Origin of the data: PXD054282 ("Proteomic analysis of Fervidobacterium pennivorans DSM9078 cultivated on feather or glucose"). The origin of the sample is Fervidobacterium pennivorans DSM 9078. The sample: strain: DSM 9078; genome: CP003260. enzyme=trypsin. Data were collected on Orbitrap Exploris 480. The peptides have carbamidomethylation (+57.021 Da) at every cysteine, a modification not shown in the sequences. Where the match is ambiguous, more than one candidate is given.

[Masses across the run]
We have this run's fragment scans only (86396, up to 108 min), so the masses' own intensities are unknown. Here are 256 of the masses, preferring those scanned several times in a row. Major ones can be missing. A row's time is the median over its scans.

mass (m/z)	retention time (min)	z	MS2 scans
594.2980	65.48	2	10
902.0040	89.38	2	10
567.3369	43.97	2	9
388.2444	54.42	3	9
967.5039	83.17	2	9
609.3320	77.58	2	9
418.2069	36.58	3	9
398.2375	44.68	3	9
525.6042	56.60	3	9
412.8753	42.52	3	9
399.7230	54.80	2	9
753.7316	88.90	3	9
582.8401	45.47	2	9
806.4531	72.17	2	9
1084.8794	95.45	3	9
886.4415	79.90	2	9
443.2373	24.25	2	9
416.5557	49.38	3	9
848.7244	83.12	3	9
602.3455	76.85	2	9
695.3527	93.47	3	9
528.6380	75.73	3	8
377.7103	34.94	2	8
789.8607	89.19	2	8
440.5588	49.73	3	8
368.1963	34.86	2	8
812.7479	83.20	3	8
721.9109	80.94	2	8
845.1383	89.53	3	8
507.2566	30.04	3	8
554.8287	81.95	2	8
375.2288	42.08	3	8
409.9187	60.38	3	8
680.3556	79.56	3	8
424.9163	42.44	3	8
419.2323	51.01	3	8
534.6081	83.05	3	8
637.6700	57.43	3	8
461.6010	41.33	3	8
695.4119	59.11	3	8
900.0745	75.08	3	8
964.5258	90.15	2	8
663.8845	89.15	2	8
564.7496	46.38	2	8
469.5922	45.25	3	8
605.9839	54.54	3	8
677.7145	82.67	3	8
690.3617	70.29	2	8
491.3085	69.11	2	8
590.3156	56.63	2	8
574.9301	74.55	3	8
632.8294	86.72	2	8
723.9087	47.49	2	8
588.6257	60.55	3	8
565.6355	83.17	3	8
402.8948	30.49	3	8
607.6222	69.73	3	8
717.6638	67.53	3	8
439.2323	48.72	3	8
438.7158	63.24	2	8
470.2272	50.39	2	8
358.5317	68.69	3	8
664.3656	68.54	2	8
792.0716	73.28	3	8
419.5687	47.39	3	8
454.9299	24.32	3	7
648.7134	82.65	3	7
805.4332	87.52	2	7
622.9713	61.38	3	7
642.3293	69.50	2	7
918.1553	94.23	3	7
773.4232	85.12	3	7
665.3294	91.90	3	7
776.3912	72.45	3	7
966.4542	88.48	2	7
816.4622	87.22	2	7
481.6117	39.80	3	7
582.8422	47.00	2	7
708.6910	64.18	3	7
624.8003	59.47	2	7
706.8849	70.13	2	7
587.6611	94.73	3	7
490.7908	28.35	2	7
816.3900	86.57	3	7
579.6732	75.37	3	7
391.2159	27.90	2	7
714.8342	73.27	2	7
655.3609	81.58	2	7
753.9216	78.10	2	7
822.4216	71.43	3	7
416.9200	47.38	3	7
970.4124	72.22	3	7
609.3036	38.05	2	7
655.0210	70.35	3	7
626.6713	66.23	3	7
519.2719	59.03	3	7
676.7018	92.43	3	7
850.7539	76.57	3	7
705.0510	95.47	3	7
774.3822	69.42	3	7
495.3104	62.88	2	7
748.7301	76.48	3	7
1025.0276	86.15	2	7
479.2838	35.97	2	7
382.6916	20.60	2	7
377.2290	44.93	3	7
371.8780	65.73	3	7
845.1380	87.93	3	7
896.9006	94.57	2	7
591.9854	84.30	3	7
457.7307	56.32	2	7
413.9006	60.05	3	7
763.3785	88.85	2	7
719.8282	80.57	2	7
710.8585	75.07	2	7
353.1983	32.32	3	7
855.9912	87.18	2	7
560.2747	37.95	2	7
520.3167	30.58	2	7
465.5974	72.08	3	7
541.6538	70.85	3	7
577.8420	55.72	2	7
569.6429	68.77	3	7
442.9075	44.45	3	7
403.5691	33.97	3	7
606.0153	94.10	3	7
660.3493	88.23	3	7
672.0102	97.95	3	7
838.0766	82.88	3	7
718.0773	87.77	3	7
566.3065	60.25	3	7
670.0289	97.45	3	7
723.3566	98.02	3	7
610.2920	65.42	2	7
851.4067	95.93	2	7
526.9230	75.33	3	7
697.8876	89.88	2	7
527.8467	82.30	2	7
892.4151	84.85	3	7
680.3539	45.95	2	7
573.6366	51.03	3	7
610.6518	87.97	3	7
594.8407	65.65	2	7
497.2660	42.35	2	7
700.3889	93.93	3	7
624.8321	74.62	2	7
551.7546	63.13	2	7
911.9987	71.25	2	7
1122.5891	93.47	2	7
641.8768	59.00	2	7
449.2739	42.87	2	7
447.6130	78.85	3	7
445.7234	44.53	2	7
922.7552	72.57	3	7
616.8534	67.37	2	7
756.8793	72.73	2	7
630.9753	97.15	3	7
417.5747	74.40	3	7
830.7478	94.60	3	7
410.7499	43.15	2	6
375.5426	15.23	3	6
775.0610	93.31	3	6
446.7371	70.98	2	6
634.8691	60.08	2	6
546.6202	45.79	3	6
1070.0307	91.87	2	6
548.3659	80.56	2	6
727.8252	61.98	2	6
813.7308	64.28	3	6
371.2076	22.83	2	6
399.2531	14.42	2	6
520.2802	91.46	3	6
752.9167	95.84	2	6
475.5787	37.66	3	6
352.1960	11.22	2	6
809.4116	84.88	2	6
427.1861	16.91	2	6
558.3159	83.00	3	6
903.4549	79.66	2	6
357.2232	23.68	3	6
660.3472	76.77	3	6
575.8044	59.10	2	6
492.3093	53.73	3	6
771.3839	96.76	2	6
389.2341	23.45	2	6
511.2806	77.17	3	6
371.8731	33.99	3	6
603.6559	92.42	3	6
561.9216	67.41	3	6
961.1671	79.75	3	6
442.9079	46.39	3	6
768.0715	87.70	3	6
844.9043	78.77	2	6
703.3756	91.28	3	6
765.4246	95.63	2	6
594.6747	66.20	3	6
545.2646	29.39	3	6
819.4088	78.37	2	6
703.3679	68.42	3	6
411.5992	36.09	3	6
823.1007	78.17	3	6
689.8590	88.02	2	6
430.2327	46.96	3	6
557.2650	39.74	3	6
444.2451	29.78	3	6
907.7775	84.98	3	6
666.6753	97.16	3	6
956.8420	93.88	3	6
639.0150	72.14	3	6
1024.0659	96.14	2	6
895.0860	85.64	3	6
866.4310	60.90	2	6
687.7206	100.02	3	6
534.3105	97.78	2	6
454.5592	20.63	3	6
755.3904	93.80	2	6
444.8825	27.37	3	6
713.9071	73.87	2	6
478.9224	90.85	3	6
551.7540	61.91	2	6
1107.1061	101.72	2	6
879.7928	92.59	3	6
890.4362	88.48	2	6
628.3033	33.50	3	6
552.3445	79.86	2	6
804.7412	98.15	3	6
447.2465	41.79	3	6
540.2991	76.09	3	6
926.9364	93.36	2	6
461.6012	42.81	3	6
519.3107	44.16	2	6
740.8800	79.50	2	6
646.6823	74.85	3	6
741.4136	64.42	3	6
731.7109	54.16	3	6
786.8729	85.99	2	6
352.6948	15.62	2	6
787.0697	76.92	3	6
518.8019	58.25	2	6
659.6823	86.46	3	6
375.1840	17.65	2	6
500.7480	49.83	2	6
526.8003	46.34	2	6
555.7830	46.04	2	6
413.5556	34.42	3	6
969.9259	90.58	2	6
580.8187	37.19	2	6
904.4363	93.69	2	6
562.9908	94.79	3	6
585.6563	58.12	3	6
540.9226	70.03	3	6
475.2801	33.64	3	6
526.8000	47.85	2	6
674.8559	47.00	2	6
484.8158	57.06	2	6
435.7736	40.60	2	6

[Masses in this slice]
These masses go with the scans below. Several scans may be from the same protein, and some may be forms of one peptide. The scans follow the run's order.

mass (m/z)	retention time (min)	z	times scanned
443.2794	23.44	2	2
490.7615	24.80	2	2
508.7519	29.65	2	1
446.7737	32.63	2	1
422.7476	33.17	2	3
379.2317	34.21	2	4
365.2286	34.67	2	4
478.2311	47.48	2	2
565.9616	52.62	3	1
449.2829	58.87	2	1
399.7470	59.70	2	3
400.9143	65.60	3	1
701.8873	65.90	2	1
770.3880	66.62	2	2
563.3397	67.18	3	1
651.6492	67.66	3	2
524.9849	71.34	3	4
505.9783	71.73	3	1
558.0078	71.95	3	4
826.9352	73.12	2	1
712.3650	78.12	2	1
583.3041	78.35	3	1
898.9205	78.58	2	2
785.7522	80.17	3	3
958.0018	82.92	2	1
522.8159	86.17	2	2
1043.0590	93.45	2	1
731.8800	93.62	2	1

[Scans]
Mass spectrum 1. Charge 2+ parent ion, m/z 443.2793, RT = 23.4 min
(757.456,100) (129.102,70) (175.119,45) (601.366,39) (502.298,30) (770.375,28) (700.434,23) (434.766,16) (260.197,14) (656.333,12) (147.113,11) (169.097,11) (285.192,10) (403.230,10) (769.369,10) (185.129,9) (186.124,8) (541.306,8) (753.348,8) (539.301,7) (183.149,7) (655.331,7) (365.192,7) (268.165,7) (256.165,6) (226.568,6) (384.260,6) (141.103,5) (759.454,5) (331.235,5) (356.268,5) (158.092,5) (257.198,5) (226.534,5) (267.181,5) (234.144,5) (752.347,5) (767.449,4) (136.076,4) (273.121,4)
Proposed peptide: KGVVVLDR, probability 0.99
Ions assigned: y1 (175.119), y3 (403.230), y4 (502.298), y5 (601.366), y6 (700.434), y7 (757.456), b2 (186.124), b3 (285.192), b4 (384.260), y1-NH3 (158.092), y2-NH3 (273.121), b2-NH3 (169.097), b3-H2O (267.181), b3-NH3 (268.165), a3 (257.198), a4 (356.268), parent-NH3++ (434.766), internal-GVV (256.165)

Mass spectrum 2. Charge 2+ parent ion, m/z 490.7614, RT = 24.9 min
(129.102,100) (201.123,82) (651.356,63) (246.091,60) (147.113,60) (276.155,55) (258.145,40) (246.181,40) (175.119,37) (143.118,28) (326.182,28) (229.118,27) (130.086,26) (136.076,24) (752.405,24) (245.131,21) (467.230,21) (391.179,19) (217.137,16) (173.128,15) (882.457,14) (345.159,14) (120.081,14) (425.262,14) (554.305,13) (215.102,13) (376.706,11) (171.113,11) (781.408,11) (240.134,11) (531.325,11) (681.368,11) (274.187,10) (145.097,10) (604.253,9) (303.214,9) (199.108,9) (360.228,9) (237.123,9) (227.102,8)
Proposed peptide: DITPEHIR, probability 0.99
Ions assigned: y1 (175.119), y3 (425.262), y4 (554.305), y5 (651.356), y5++ (326.182), y6 (752.405), y6++ (376.706), b2 (229.118), a2 (201.123)

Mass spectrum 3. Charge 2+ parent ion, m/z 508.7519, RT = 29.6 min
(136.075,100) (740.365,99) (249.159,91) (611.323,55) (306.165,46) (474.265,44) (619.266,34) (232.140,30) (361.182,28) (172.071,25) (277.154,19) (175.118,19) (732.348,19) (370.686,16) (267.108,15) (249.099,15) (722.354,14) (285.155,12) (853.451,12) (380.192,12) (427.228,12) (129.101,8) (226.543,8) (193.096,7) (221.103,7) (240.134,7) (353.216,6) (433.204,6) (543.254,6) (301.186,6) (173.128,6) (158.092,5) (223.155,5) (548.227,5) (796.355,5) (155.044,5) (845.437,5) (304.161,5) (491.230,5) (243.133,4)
Proposed peptide: GNLIADEER, probability 0.99
Ions assigned: y1 (175.118), y2 (304.161), y3 (433.204), y4 (548.227), y5 (619.266), y6 (732.348), y7 (845.437), b2 (172.071), b3 (285.155), y1-NH3 (158.092), b2-NH3 (155.044)

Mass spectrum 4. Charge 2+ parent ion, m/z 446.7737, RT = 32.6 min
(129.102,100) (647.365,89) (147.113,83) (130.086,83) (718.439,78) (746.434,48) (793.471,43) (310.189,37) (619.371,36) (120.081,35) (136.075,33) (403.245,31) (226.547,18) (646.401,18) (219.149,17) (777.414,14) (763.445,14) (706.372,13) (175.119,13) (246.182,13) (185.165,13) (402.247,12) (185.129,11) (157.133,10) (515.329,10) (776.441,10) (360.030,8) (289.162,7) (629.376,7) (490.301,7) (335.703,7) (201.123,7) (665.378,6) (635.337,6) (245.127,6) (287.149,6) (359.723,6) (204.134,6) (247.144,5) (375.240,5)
Proposed peptide: VFRPFVK, probability 0.98
Ions assigned: y1 (147.113), y2 (246.182), y4 (490.301), y5 (646.401), y6 (793.471), b2 (247.144), b3 (403.245), b5 (647.365), b6 (746.434), y1-H2O (129.102), y1-NH3 (130.086), y3-H2O (375.240), y5-NH3 (629.376), y6-NH3 (776.441), a2 (219.149), a5 (619.371), a6 (718.439), internal-PF (245.127), immonium F (120.081)

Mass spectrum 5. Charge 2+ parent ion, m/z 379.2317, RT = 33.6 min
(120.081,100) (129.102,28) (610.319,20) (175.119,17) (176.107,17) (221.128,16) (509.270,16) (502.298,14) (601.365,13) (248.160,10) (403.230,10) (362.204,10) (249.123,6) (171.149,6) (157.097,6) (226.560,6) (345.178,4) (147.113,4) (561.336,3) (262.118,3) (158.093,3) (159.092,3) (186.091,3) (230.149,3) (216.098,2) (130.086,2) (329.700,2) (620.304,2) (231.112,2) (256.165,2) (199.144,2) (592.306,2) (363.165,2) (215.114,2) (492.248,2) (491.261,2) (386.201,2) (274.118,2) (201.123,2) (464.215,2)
Against scan 1, this peptide measures about 128.10 Da lighter. Shared peaks include that scan's y1, y3, y4 and y5. Moved by the same mass: that scan's b3 to 157.097 (b2 here), b4 to 256.165 (b3 here).
Proposed peptide: GVVVLDR, probability 0.95
Ions assigned: y1 (175.119), y3 (403.230), y4 (502.298), y5 (601.365), b2 (157.097), b3 (256.165), y1-NH3 (158.093), y3-NH3 (386.201), a2 (129.102)

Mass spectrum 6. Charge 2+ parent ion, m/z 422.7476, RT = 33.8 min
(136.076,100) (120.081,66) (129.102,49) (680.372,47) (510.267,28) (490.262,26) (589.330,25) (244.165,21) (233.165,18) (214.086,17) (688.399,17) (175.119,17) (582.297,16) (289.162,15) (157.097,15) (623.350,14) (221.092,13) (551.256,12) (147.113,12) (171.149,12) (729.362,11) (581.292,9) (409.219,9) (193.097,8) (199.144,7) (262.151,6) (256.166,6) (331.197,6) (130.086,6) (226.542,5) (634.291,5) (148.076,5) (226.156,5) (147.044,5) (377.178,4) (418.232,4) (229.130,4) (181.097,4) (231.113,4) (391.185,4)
Relative to scan 5, this peptide measures about 87.03 Da heavier. Shared peaks include that scan's b2 and b3. Moved by the same mass: scan 5's y1 to 262.151 (y2 here), y3 to 490.262 (y4 here), y4 to 589.330 (y5 here), y5 to 688.399 (y6 here).
Proposed peptide: GVVVLDRS, probability 0.99
Ions assigned: y2 (262.151), y3 (377.178), y4 (490.262), y5 (589.330), y6 (688.399), b2 (157.097), b3 (256.166), a2 (129.102)

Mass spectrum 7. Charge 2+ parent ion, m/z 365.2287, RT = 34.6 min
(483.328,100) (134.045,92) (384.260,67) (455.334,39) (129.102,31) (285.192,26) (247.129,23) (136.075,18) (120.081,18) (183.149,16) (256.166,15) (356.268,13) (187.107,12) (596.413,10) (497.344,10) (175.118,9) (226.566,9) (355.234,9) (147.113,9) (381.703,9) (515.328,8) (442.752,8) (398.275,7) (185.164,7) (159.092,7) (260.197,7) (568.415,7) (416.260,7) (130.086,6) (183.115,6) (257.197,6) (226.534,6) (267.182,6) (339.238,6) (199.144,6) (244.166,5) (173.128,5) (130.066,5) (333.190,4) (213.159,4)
Compared with scan 1, the neutral mass is about 156.10 Da lighter. Recurring here: scan 1's b3 and b4. Shifted by that mass: that scan's y3 to 247.129 (y2 here).
Proposed peptide: KGVVVLD, probability 0.90
Ions assigned: y1 (134.045), y2 (247.129), b3 (285.192), b4 (384.260), b5 (483.328), b6 (596.413), b3-H2O (267.182), a3 (257.197), a4 (356.268), a5 (455.334), a6 (568.415), internal-VL-CO (185.164), internal-VV (199.144), internal-VL (213.159), internal-GVV (256.166), internal-GVVV (355.234)

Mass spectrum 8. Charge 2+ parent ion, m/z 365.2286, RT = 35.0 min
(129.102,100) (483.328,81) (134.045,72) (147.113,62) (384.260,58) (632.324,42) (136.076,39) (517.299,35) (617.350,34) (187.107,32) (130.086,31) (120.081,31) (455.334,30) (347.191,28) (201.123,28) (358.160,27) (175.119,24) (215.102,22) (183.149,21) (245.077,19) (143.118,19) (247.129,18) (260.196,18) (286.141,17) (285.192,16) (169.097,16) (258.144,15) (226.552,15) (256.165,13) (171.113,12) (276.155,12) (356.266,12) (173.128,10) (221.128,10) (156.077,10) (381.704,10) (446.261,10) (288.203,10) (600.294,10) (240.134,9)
The same precursor as scan 7 and at about the same time. Shared peaks include scan 7's b3, b4, b5, y1 and y2.
Proposed peptide: KGVVVLD, probability 0.95
Ions assigned: y1 (134.045), y2 (247.129), b3 (285.192), b4 (384.260), b5 (483.328), b2-NH3 (169.097), a4 (356.266), a5 (455.334), internal-GVV (256.165)

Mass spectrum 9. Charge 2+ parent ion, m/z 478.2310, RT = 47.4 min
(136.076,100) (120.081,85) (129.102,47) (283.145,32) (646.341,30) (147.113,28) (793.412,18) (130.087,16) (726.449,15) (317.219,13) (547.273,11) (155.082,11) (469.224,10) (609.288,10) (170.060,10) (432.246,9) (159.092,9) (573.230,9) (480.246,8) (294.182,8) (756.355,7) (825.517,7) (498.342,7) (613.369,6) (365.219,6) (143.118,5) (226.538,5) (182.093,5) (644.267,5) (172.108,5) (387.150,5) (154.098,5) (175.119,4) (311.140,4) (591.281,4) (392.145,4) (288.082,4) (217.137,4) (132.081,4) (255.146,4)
Proposed peptide: QAFEDAFK, probability 0.99
Ions assigned: y1 (147.113), y2 (294.182), y3 (365.219), y4 (480.246), y5 (609.288), y6 (756.355), y1-H2O (129.102), y1-NH3 (130.087), y5-H2O (591.281), b2-H2O (182.093), b5-H2O (573.230), b6-H2O (644.267), a2 (172.108), parent-H2O++ (469.224), internal-FED (392.145), immonium F (120.081)
Further peaks fit a co-eluting peptide: KVIDLIPR [z=2] - y1 (175.119), y4 (498.342), y5 (613.369), y6 (726.449), y7 (825.517)

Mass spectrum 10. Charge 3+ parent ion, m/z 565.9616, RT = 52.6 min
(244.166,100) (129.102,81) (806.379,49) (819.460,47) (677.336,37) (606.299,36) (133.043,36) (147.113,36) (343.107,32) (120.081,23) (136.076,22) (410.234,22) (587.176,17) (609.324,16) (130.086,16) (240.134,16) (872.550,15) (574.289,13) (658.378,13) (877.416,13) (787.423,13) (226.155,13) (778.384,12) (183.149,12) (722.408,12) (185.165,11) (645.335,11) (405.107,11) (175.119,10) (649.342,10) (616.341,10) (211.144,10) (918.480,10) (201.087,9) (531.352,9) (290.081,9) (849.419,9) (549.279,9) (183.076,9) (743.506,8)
Proposed peptide: RSASFGAEAPLYEAVK, probability 0.99
Ions assigned: y1 (147.113), y5 (609.324), y6 (722.408), y7 (819.460), y7++ (410.234), b5 (549.279), b6 (606.299), b7 (677.336), b8 (806.379), b9 (877.416), y1-H2O (129.102), y1-NH3 (130.086), a7 (649.342), a8 (778.384), a9 (849.419), internal-PLYEA (574.289), immonium F (120.081), immonium Y (136.076)

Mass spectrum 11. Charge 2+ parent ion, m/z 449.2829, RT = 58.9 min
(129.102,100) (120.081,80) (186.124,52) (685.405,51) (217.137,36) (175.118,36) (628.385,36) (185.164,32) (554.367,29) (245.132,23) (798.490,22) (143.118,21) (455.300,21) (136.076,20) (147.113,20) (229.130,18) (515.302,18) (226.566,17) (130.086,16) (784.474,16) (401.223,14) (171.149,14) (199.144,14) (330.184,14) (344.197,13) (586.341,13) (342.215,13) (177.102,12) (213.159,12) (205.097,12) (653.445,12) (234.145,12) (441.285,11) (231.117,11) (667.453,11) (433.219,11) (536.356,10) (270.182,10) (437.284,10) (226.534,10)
Proposed peptide: unknown

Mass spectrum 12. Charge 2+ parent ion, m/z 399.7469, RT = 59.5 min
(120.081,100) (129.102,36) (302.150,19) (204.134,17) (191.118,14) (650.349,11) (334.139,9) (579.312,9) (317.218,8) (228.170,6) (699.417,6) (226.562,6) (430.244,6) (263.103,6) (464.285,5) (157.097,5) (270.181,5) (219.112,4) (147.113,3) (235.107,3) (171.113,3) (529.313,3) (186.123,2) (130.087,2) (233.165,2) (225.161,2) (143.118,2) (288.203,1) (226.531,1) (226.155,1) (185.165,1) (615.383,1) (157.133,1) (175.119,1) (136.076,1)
Proposed peptide: VGLVKPW, probability 0.98
Ions assigned: y2 (302.150), y3 (430.244), y4 (529.313), y6 (699.417), b2 (157.097), b3 (270.181), a2 (129.102)

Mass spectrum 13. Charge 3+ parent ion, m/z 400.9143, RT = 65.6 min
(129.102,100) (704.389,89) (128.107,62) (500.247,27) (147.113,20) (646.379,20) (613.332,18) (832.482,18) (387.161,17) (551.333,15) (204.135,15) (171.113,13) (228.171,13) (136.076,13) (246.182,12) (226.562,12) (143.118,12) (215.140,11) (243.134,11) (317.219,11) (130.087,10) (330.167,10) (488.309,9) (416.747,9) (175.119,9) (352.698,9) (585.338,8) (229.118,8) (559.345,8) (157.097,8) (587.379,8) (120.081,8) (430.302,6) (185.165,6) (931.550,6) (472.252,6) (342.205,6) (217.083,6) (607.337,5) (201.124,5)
Compared with scan 12, this peptide measures about 402.24 Da heavier. The peaks in common include that scan's b2. Shifted by that mass: that scan's y2 to 704.389 (y5 here), y3 to 832.482 (y6 here), y4 to 931.550 (y7 here).
Proposed peptide: VGLVKPWVFR, probability 0.99
Ions assigned: y1 (175.119), y4 (607.337), y5 (704.389), y5++ (352.698), y6 (832.482), y6++ (416.747), y7 (931.550), y9++ (551.333), b2 (157.097), a2 (129.102), internal-GL-CO (143.118), internal-GL (171.113), internal-VK (228.171), immonium F (120.081)

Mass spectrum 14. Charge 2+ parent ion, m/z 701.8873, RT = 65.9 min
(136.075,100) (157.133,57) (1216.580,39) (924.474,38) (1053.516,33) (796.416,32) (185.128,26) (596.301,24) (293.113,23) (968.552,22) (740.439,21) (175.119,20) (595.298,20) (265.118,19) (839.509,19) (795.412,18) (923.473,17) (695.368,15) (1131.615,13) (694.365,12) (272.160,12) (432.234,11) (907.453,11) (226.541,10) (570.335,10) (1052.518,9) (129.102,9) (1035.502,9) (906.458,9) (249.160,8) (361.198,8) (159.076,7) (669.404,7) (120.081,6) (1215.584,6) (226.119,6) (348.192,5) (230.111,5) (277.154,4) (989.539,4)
Proposed peptide: SALYEVAVRPQIG, probability 0.99
Ions assigned: y5 (570.335), y6 (669.404), y7 (740.439), y8 (839.509), y9 (968.552), y10 (1131.615), b2 (159.076), b3 (272.160), b9 (989.539), internal-ALY (348.192), immonium Y (136.075)

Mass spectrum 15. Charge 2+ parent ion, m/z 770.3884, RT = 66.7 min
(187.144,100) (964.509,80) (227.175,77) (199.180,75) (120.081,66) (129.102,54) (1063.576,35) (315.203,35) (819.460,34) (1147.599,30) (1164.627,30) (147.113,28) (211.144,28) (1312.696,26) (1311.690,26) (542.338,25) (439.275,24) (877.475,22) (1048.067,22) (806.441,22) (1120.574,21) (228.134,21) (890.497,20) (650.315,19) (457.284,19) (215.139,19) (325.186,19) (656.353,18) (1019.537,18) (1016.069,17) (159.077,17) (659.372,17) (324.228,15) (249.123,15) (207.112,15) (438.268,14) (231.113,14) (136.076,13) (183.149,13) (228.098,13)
Proposed peptide: SASFGAEAPLYEAVK, probability 0.90
Ions assigned: y1 (147.113), y7 (819.460), y8 (890.497), y9 (1019.537), y11 (1147.599), b2 (159.077), y1-H2O (129.102), b3-H2O (228.098), immonium F (120.081), immonium Y (136.076)

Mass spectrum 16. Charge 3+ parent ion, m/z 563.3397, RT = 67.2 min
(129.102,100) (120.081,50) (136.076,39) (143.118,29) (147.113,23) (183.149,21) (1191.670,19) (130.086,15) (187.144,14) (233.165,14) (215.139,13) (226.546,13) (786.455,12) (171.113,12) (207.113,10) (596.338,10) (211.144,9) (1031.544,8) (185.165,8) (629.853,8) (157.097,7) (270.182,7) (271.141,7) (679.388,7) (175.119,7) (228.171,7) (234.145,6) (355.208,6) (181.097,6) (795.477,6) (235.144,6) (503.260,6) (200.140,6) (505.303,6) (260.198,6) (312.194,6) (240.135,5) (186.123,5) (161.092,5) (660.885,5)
Proposed peptide: VGLVKPW(+15.99)VFRPFVK, probability 0.35; or other, probability 0.65
Ions assigned: y1 (147.113), y9 (1191.670), y9++ (596.338), b2 (157.097), b3 (270.182), y1-NH3 (130.086), y2-H2O (228.171), y13-NH3++ (786.455), a2 (129.102), internal-GL-CO (143.118), internal-GL (171.113), immonium F (120.081)

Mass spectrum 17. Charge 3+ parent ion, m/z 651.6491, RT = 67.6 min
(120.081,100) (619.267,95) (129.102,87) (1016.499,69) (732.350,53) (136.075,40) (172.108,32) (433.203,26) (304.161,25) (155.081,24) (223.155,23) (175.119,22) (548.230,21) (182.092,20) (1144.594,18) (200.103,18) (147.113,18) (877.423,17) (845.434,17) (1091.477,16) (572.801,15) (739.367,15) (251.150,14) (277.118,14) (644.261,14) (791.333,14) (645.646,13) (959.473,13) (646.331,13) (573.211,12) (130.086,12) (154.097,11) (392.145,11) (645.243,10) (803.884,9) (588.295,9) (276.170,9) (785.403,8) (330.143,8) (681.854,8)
Compared with scan 3, this peptide measures about 936.44 Da heavier. The peaks in common include scan 3's y1, y2, y3, y4, y5, y6 and y7.
Proposed peptide: QAFEDAFKGNLIADEER, probability 0.99
Ions assigned: y1 (175.119), y2 (304.161), y3 (433.203), y4 (548.230), y5 (619.267), y6 (732.350), y7 (845.434), y8 (959.473), y9 (1016.499), y10 (1144.594), y10++ (572.801), y11++ (646.331), y12++ (681.854), y13++ (739.367), y14++ (803.884), y15++ (877.423), b2 (200.103), b2-H2O (182.092), b3-NH3 (330.143), b6-H2O (644.261), b7-H2O (791.333), b10-NH3 (1091.477), a2 (172.108), parent-H2O+++ (645.646), internal-FK (276.170), internal-FE (277.118), internal-FED (392.145), immonium F (120.081)

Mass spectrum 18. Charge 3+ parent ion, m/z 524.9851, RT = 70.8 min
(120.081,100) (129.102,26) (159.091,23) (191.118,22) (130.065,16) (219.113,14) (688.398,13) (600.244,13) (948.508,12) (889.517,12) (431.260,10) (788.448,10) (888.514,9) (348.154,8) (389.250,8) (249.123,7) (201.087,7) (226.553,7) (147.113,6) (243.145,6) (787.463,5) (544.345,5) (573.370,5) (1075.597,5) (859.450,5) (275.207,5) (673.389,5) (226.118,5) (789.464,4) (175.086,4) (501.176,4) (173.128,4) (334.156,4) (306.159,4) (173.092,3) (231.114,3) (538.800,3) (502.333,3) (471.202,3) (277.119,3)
Proposed peptide: KVGLVKPWVFRPF, probability 0.65; or other, probability 0.35
Ions assigned: y7 (948.508), y8++ (538.800), y11++ (673.389), immonium F (120.081), immonium W (159.091)

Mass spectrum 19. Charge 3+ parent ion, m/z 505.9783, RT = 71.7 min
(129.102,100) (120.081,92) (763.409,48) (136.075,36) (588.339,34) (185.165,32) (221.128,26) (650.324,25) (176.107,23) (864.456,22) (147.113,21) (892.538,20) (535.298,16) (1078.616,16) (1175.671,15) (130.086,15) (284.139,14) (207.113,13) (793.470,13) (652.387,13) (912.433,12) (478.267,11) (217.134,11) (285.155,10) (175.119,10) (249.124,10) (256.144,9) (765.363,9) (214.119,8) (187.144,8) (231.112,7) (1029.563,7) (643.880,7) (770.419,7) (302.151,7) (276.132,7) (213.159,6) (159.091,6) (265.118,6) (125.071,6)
Proposed peptide: LVKPWVFRPFVK, probability 0.99
Ions assigned: y1 (147.113), y6 (793.470), y7 (892.538), y8 (1078.616), y9 (1175.671), y9++ (588.339), y10++ (652.387), b2 (213.159), y1-H2O (129.102), y1-NH3 (130.086), y10-NH3++ (643.880), a2 (185.165), immonium F (120.081), immonium W (159.091)

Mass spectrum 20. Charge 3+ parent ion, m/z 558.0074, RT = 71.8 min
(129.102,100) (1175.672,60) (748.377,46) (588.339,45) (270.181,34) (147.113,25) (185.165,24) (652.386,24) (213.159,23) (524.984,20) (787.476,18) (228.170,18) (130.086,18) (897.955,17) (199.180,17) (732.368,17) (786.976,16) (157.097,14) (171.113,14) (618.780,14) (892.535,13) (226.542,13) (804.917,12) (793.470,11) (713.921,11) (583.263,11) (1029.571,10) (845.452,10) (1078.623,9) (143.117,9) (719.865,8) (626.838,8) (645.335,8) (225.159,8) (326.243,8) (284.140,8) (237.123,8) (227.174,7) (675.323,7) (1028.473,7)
Relative to scan 19, this peptide measures about 156.09 Da heavier. Recurring here: scan 19's y1, y6, y7, y8, y9, y9++ and y10++.
Proposed peptide: VGLVKPWVFRPFVK, probability 0.99
Ions assigned: y1 (147.113), y6 (793.470), y7 (892.535), y8 (1078.623), y9 (1175.672), y9++ (588.339), y10++ (652.386), y13++ (786.976), y13+++ (524.984), b2 (157.097), b3 (270.181), b12++ (713.921), y1-NH3 (130.086), y2-H2O (228.170), a2 (129.102), internal-GL-CO (143.117), internal-GL (171.113), internal-LV-CO (185.165), internal-LV (213.159), internal-PW (284.140), y13++ isotope (787.476)

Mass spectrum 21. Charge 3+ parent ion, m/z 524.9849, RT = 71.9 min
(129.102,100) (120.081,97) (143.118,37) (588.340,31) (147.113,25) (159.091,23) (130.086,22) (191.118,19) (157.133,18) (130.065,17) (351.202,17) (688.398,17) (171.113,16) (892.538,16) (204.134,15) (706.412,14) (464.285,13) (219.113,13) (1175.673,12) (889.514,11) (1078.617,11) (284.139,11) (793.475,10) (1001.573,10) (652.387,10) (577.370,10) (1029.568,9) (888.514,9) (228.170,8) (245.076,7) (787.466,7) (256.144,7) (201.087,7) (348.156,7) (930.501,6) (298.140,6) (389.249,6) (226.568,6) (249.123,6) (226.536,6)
Against scan 19, the neutral mass is about 57.02 Da heavier. The peaks in common include scan 19's y1, y6, y7, y8, y9, y9++ and y10++.
Proposed peptide: GLVKPWVFRPFVK, probability 0.99
Ions assigned: y1 (147.113), y6 (793.475), y7 (892.538), y8 (1078.617), y9 (1175.673), y9++ (588.340), y10++ (652.387), b2 (171.113), y1-H2O (129.102), y1-NH3 (130.086), y2-H2O (228.170), a2 (143.118), internal-PW-CO (256.144), internal-PW (284.139), immonium F (120.081), immonium W (159.091)

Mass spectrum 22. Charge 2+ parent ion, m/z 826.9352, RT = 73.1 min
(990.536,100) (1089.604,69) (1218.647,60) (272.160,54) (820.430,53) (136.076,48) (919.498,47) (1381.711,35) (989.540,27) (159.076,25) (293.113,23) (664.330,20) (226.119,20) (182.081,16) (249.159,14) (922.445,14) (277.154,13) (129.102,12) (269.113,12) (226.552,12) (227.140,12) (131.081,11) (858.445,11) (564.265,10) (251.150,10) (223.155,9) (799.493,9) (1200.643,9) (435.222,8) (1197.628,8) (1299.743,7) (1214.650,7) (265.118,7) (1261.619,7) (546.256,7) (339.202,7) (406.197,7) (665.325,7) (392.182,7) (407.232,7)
Against scan 14, the neutral mass is about 250.10 Da heavier. Recurring here: scan 14's b2, b3 and b9. Shifted by that mass: that scan's y5 to 820.430 (y7 here), y6 to 919.498 (y8 here), y7 to 990.536 (y9 here), y8 to 1089.604 (y10 here), y9 to 1218.647 (y11 here).
Proposed peptide: SALYEVAVRPQIGSY, probability 0.99
Ions assigned: y1 (182.081), y2 (269.113), y6 (664.330), y7 (820.430), y8 (919.498), y9 (990.536), y10 (1089.604), y11 (1218.647), y12 (1381.711), b2 (159.076), b3 (272.160), b4 (435.222), b5 (564.265), b9 (989.540), b11 (1214.650), y11-H2O (1200.643), b5-H2O (546.256), b11-NH3 (1197.628), a2 (131.081), internal-PQ (226.119), internal-LY-CO (249.159), internal-YE-CO (265.118), internal-LY (277.154), internal-YE (293.113), internal-PQI (339.202), internal-YEV (392.182), internal-LYE (406.197), immonium Y (136.076)

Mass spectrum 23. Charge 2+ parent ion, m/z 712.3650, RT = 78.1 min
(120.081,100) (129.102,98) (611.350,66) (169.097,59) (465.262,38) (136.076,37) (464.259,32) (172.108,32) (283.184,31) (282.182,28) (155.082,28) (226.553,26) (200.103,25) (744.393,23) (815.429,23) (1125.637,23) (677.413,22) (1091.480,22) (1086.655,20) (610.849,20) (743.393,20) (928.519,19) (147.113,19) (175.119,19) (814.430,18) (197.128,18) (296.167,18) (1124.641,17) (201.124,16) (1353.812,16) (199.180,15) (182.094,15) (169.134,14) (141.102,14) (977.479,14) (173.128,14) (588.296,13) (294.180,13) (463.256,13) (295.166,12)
Proposed peptide: unknown

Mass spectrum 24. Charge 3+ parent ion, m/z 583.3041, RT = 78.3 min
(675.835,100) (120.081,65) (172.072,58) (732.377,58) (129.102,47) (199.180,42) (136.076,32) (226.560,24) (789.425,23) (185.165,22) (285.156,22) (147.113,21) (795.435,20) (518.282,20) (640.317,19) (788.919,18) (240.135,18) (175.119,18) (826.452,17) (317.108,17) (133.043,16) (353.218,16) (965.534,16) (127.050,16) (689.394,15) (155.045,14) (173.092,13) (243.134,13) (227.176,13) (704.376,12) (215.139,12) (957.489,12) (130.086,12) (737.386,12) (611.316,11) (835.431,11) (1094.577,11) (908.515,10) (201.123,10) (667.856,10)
Proposed peptide: GNLIADEERYLGLRE, probability 0.90
Ions assigned: y8++ (518.282), y10++ (640.317), y11++ (675.835), y12++ (732.377), y13++ (788.919), b2 (172.072), b3 (285.156), b2-NH3 (155.045), immonium Y (136.076), y13++ isotope (789.425)

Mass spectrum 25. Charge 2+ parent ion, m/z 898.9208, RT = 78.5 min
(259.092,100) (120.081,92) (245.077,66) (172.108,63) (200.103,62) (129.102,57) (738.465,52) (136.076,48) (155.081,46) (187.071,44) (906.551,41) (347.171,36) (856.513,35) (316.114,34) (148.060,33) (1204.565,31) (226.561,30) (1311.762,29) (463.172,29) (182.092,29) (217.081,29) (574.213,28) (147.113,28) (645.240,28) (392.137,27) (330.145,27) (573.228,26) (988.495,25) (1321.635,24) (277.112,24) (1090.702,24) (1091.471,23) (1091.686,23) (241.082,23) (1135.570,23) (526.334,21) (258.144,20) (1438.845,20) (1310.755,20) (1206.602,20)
Relative to scan 17, the neutral mass is about 156.10 Da lighter. Recurring here: scan 17's b2. Moved by the same mass: that scan's y2 to 148.060 (y1 here), y5 to 463.172 (y4 here), y10 to 988.495 (y9 here).
Proposed peptide: QAFEDAFKGNLIADEE, probability 0.99
Ions assigned: y1 (148.060), y4 (463.172), y9 (988.495), y10 (1135.570), y11 (1206.602), y12 (1321.635), b2 (200.103), b3 (347.171), y2-H2O (259.092), b2-H2O (182.092), b3-NH3 (330.145), b5-H2O (573.228), b5-NH3 (574.213), b10-NH3 (1091.471), b11-NH3 (1204.565), a2 (172.108), internal-DA (187.071), internal-ED-CO (217.081), internal-ED (245.077), internal-EDA (316.114), immonium F (120.081)

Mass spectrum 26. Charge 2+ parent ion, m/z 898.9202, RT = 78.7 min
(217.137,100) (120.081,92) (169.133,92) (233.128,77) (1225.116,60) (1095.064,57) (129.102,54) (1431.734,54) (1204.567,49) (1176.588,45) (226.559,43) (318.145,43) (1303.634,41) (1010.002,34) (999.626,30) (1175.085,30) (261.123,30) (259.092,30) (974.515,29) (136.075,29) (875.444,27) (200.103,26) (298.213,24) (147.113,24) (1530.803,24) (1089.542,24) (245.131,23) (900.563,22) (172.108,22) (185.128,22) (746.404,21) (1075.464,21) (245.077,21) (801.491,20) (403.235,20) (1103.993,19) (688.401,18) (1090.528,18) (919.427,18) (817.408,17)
Proposed peptide: unassigned

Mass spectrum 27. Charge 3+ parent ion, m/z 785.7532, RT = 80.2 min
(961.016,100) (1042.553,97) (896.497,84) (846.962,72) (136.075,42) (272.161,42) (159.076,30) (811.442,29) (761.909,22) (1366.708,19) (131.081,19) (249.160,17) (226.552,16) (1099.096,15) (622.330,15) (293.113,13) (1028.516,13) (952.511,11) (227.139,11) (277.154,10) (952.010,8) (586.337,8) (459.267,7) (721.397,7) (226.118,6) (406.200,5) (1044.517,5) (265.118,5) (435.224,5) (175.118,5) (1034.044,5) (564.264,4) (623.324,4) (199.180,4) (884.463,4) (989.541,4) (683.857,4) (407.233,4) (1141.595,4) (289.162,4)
Against scan 22, this peptide measures about 702.38 Da heavier. Shared peaks include scan 22's b2, b3, b4, b5 and b9. Shifted by that mass: scan 22's y1 to 884.463 (y8 here), y6 to 1366.708 (y13 here).
Proposed peptide: SALYEVAVRPQIGSYVYGLGGR, probability 0.99
Ions assigned: y1 (175.118), y3 (289.162), y5 (459.267), y6 (622.330), y7 (721.397), y8 (884.463), y10 (1028.516), y11 (1141.595), y13 (1366.708), y13++ (683.857), y14++ (761.909), y15++ (811.442), y16++ (846.962), y17++ (896.497), y18++ (961.016), y19++ (1042.553), y20++ (1099.096), b2 (159.076), b3 (272.161), b4 (435.224), b5 (564.264), b9 (989.541), b19++ (1034.044), y18-H2O++ (952.010), y18-NH3++ (952.511), a2 (131.081), internal-PQ (226.118), internal-LY-CO (249.160), internal-YE-CO (265.118), internal-LY (277.154), internal-YE (293.113), internal-LYE (406.200), immonium Y (136.075)

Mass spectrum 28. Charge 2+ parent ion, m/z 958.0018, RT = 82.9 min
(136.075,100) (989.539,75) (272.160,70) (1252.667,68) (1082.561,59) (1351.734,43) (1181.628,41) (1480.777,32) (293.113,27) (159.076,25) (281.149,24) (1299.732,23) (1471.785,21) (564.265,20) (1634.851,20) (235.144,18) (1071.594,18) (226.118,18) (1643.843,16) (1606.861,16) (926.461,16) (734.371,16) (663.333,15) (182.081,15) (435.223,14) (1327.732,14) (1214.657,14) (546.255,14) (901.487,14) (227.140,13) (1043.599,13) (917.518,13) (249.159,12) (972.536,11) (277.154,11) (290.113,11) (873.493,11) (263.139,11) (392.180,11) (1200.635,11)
Compared with scan 22, the neutral mass is about 262.13 Da heavier. Recurring here: scan 22's b2, b3, b4, b5, b9, b11 and y1. Shifted by that mass: that scan's y6 to 926.461 (y8 here), y7 to 1082.561 (y9 here), y8 to 1181.628 (y10 here), y9 to 1252.667 (y11 here), y10 to 1351.734 (y12 here).
Proposed peptide: SALYEVAVRPQIGSYVY, probability 0.99
Ions assigned: y1 (182.081), y2 (281.149), y8 (926.461), y9 (1082.561), y10 (1181.628), y11 (1252.667), y12 (1351.734), y13 (1480.777), y14 (1643.843), b2 (159.076), b3 (272.160), b4 (435.223), b5 (564.265), b6 (663.333), b7 (734.371), b9 (989.539), b11 (1214.657), b12 (1327.732), b14 (1471.785), b15 (1634.851), y2-H2O (263.139), b5-H2O (546.255), a12 (1299.732), a15 (1606.861), internal-PQ (226.118), internal-LY-CO (249.159), internal-LY (277.154), internal-YE (293.113), internal-YEV (392.180), immonium Y (136.075)

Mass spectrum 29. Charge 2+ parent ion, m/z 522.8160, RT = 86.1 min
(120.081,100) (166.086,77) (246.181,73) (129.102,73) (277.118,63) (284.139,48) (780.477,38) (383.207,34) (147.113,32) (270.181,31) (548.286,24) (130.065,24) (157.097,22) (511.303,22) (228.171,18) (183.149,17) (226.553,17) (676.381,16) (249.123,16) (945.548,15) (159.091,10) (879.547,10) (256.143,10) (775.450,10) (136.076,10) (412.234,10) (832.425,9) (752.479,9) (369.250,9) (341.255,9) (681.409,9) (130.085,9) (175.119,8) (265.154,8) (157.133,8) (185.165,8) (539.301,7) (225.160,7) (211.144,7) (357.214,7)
Against scan 13, this peptide measures about 156.10 Da lighter. Recurring here: scan 13's b2. Moved by the same mass: that scan's y5 to 548.286 (y4 here), y6 to 676.381 (y5 here), y7 to 775.450 (y6 here).
Proposed peptide: VGLVKPWVF, probability 0.99
Ions assigned: y1 (166.086), y2 (265.154), y4 (548.286), y5 (676.381), y6 (775.450), y8 (945.548), b2 (157.097), b3 (270.181), b4 (369.250), b7 (780.477), b8 (879.547), a2 (129.102), a4 (341.255), a7 (752.479), internal-VK (228.171), internal-PW-CO (256.143), internal-PW (284.139), internal-PWV (383.207), internal-KPW (412.234), internal-VKPW (511.303), immonium F (120.081), immonium W (159.091)

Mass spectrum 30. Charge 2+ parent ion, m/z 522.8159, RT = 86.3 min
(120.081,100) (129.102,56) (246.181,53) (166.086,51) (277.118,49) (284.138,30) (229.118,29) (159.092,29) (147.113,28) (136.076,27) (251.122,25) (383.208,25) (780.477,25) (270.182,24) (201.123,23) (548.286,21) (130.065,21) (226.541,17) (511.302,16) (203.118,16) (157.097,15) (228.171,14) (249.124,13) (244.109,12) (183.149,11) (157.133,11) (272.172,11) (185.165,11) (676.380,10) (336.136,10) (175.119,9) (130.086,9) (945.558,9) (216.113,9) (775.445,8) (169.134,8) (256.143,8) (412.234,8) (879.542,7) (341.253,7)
Same precursor as scan 29 and at about the same time. The peaks in common include that scan's b3, b7, b8, y1, y4, y5, y6 and y8.
Proposed peptide: VGLVKPWVF, probability 0.99
Ions assigned: y1 (166.086), y4 (548.286), y5 (676.380), y6 (775.445), y8 (945.558), b2 (157.097), b3 (270.182), b7 (780.477), b8 (879.542), a2 (129.102), internal-VK (228.171), internal-PW-CO (256.143), internal-PW (284.138), internal-LVK (341.253), internal-PWV (383.208), internal-KPW (412.234), internal-VKPW (511.302), immonium F (120.081), immonium W (159.092)

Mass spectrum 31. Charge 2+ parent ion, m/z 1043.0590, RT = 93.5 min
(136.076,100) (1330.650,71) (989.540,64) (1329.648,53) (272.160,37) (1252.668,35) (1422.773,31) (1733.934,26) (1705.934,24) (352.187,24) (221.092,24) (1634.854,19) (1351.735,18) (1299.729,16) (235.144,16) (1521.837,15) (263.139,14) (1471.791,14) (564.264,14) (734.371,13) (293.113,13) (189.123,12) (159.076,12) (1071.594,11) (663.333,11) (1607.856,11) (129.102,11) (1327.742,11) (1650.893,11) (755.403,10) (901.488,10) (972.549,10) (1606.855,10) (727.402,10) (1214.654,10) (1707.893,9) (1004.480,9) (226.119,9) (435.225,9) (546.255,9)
Against scan 28, the neutral mass is about 170.11 Da heavier. Recurring here: that scan's b5, b6, b7, b9, b11, b12, b14 and b15. Moved by the same mass: scan 28's y1 to 352.187 (y3 here), y9 to 1252.668 (y11 here), y10 to 1351.735 (y12 here), y11 to 1422.773 (y13 here), y12 to 1521.837 (y14 here).
Proposed peptide: SALYEVAVRPQIGSYVYGL, probability 0.99
Ions assigned: y2 (189.123), y3 (352.187), y11 (1252.668), y12 (1351.735), y13 (1422.773), y14 (1521.837), y15 (1650.893), b2 (159.076), b3 (272.160), b4 (435.225), b5 (564.264), b6 (663.333), b7 (734.371), b9 (989.540), b11 (1214.654), b12 (1327.742), b14 (1471.791), b15 (1634.854), b16 (1733.934), b5-H2O (546.255), a15 (1606.855), a16 (1705.934), internal-YG (221.092), internal-PQ (226.119), internal-YV-CO (235.144), internal-YV (263.139), internal-YE (293.113), immonium Y (136.076), a15 isotope (1607.856)

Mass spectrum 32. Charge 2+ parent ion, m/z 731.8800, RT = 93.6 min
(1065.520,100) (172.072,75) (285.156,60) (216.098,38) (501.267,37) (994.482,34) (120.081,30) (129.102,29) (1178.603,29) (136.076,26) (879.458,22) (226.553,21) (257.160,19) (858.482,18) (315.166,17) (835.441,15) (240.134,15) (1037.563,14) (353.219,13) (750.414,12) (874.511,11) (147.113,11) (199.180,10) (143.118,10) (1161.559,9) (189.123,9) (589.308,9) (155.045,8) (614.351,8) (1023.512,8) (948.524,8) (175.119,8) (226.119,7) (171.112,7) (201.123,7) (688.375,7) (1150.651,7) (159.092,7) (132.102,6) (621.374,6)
Against scan 3, this peptide measures about 446.26 Da heavier. Shared peaks include scan 3's b2 and b3. Shifted by that mass: that scan's y1 to 621.374 (y5 here), y2 to 750.414 (y6 here), y3 to 879.458 (y7 here), y4 to 994.482 (y8 here), y5 to 1065.520 (y9 here).
Proposed peptide: GNLIADEERYLGL, probability 0.99
Ions assigned: y1 (132.102), y2 (189.123), y5 (621.374), y6 (750.414), y7 (879.458), y8 (994.482), y9 (1065.520), y10 (1178.603), b2 (172.072), b3 (285.156), b10 (1161.559), y2-H2O (171.112), b2-NH3 (155.045), a3 (257.160), immonium Y (136.076)

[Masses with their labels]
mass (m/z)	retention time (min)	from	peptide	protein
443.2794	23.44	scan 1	KGVVVLDR	Pyruvate synthase subunit PorA (H9UCP6)
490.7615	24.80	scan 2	DITPEHIR	Pyruvate synthase subunit PorA (H9UCP6)
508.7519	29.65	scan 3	GNLIADEER	Pyruvate synthase subunit PorA (H9UCP6)
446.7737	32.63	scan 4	VFRPFVK	Pyruvate synthase subunit PorA (H9UCP6)
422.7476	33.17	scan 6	GVVVLDRS	Pyruvate synthase subunit PorA (H9UCP6)
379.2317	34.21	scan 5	GVVVLDR	Pyruvate synthase subunit PorA (H9UCP6)
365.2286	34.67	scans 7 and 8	KGVVVLD	Pyruvate synthase subunit PorA (H9UCP6)
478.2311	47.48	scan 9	QAFEDAFK	Pyruvate synthase subunit PorA (H9UCP6)
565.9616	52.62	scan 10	RSASFGAEAPLYEAVK	Pyruvate synthase subunit PorA (H9UCP6)
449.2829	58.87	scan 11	unlabelled	-
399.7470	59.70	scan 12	VGLVKPW	Pyruvate synthase subunit PorA (H9UCP6)
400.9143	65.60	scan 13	VGLVKPWVFR	Pyruvate synthase subunit PorA (H9UCP6)
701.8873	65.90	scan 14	SALYEVAVRPQIG	Pyruvate synthase subunit PorA (H9UCP6)
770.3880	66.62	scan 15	SASFGAEAPLYEAVK	Pyruvate synthase subunit PorA (H9UCP6)
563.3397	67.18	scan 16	VGLVKPW(+15.99)VFRPFVK (only a guess)	Pyruvate synthase subunit PorA (H9UCP6), if the peptide is right
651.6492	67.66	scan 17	QAFEDAFKGNLIADEER	Pyruvate synthase subunit PorA (H9UCP6)
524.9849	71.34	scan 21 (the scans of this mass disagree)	GLVKPWVFRPFVK	Pyruvate synthase subunit PorA (H9UCP6)
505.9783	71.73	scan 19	LVKPWVFRPFVK	Pyruvate synthase subunit PorA (H9UCP6)
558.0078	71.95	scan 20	VGLVKPWVFRPFVK	Pyruvate synthase subunit PorA (H9UCP6)
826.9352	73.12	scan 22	SALYEVAVRPQIGSY	Pyruvate synthase subunit PorA (H9UCP6)
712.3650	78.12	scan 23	unlabelled	-
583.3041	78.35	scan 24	GNLIADEERYLGLRE	Pyruvate synthase subunit PorA (H9UCP6)
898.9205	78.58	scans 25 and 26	QAFEDAFKGNLIADEE	Pyruvate synthase subunit PorA (H9UCP6)
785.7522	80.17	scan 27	SALYEVAVRPQIGSYVYGLGGR	Pyruvate synthase subunit PorA (H9UCP6)
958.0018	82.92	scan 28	SALYEVAVRPQIGSYVY	Pyruvate synthase subunit PorA (H9UCP6)
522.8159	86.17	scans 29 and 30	VGLVKPWVF	Pyruvate synthase subunit PorA (H9UCP6)
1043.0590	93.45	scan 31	SALYEVAVRPQIGSYVYGL	Pyruvate synthase subunit PorA (H9UCP6)
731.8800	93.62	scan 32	GNLIADEERYLGL	Pyruvate synthase subunit PorA (H9UCP6)

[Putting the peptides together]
- Scans 1, 2, 3, 4, 5, 6, 7, 8, 9, 10, 12, 13, 14, 15, 17, 19, 20, 21, 22, 24, 25, 27, 28, 29, 30, 31 and 32: 25 peptides of Pyruvate synthase subunit PorA (Ferpe_1201, H9UCP6). These scans cover residues 290-303 and 314-389 of its 389 residues. Scans 16 and 18 may belong here too.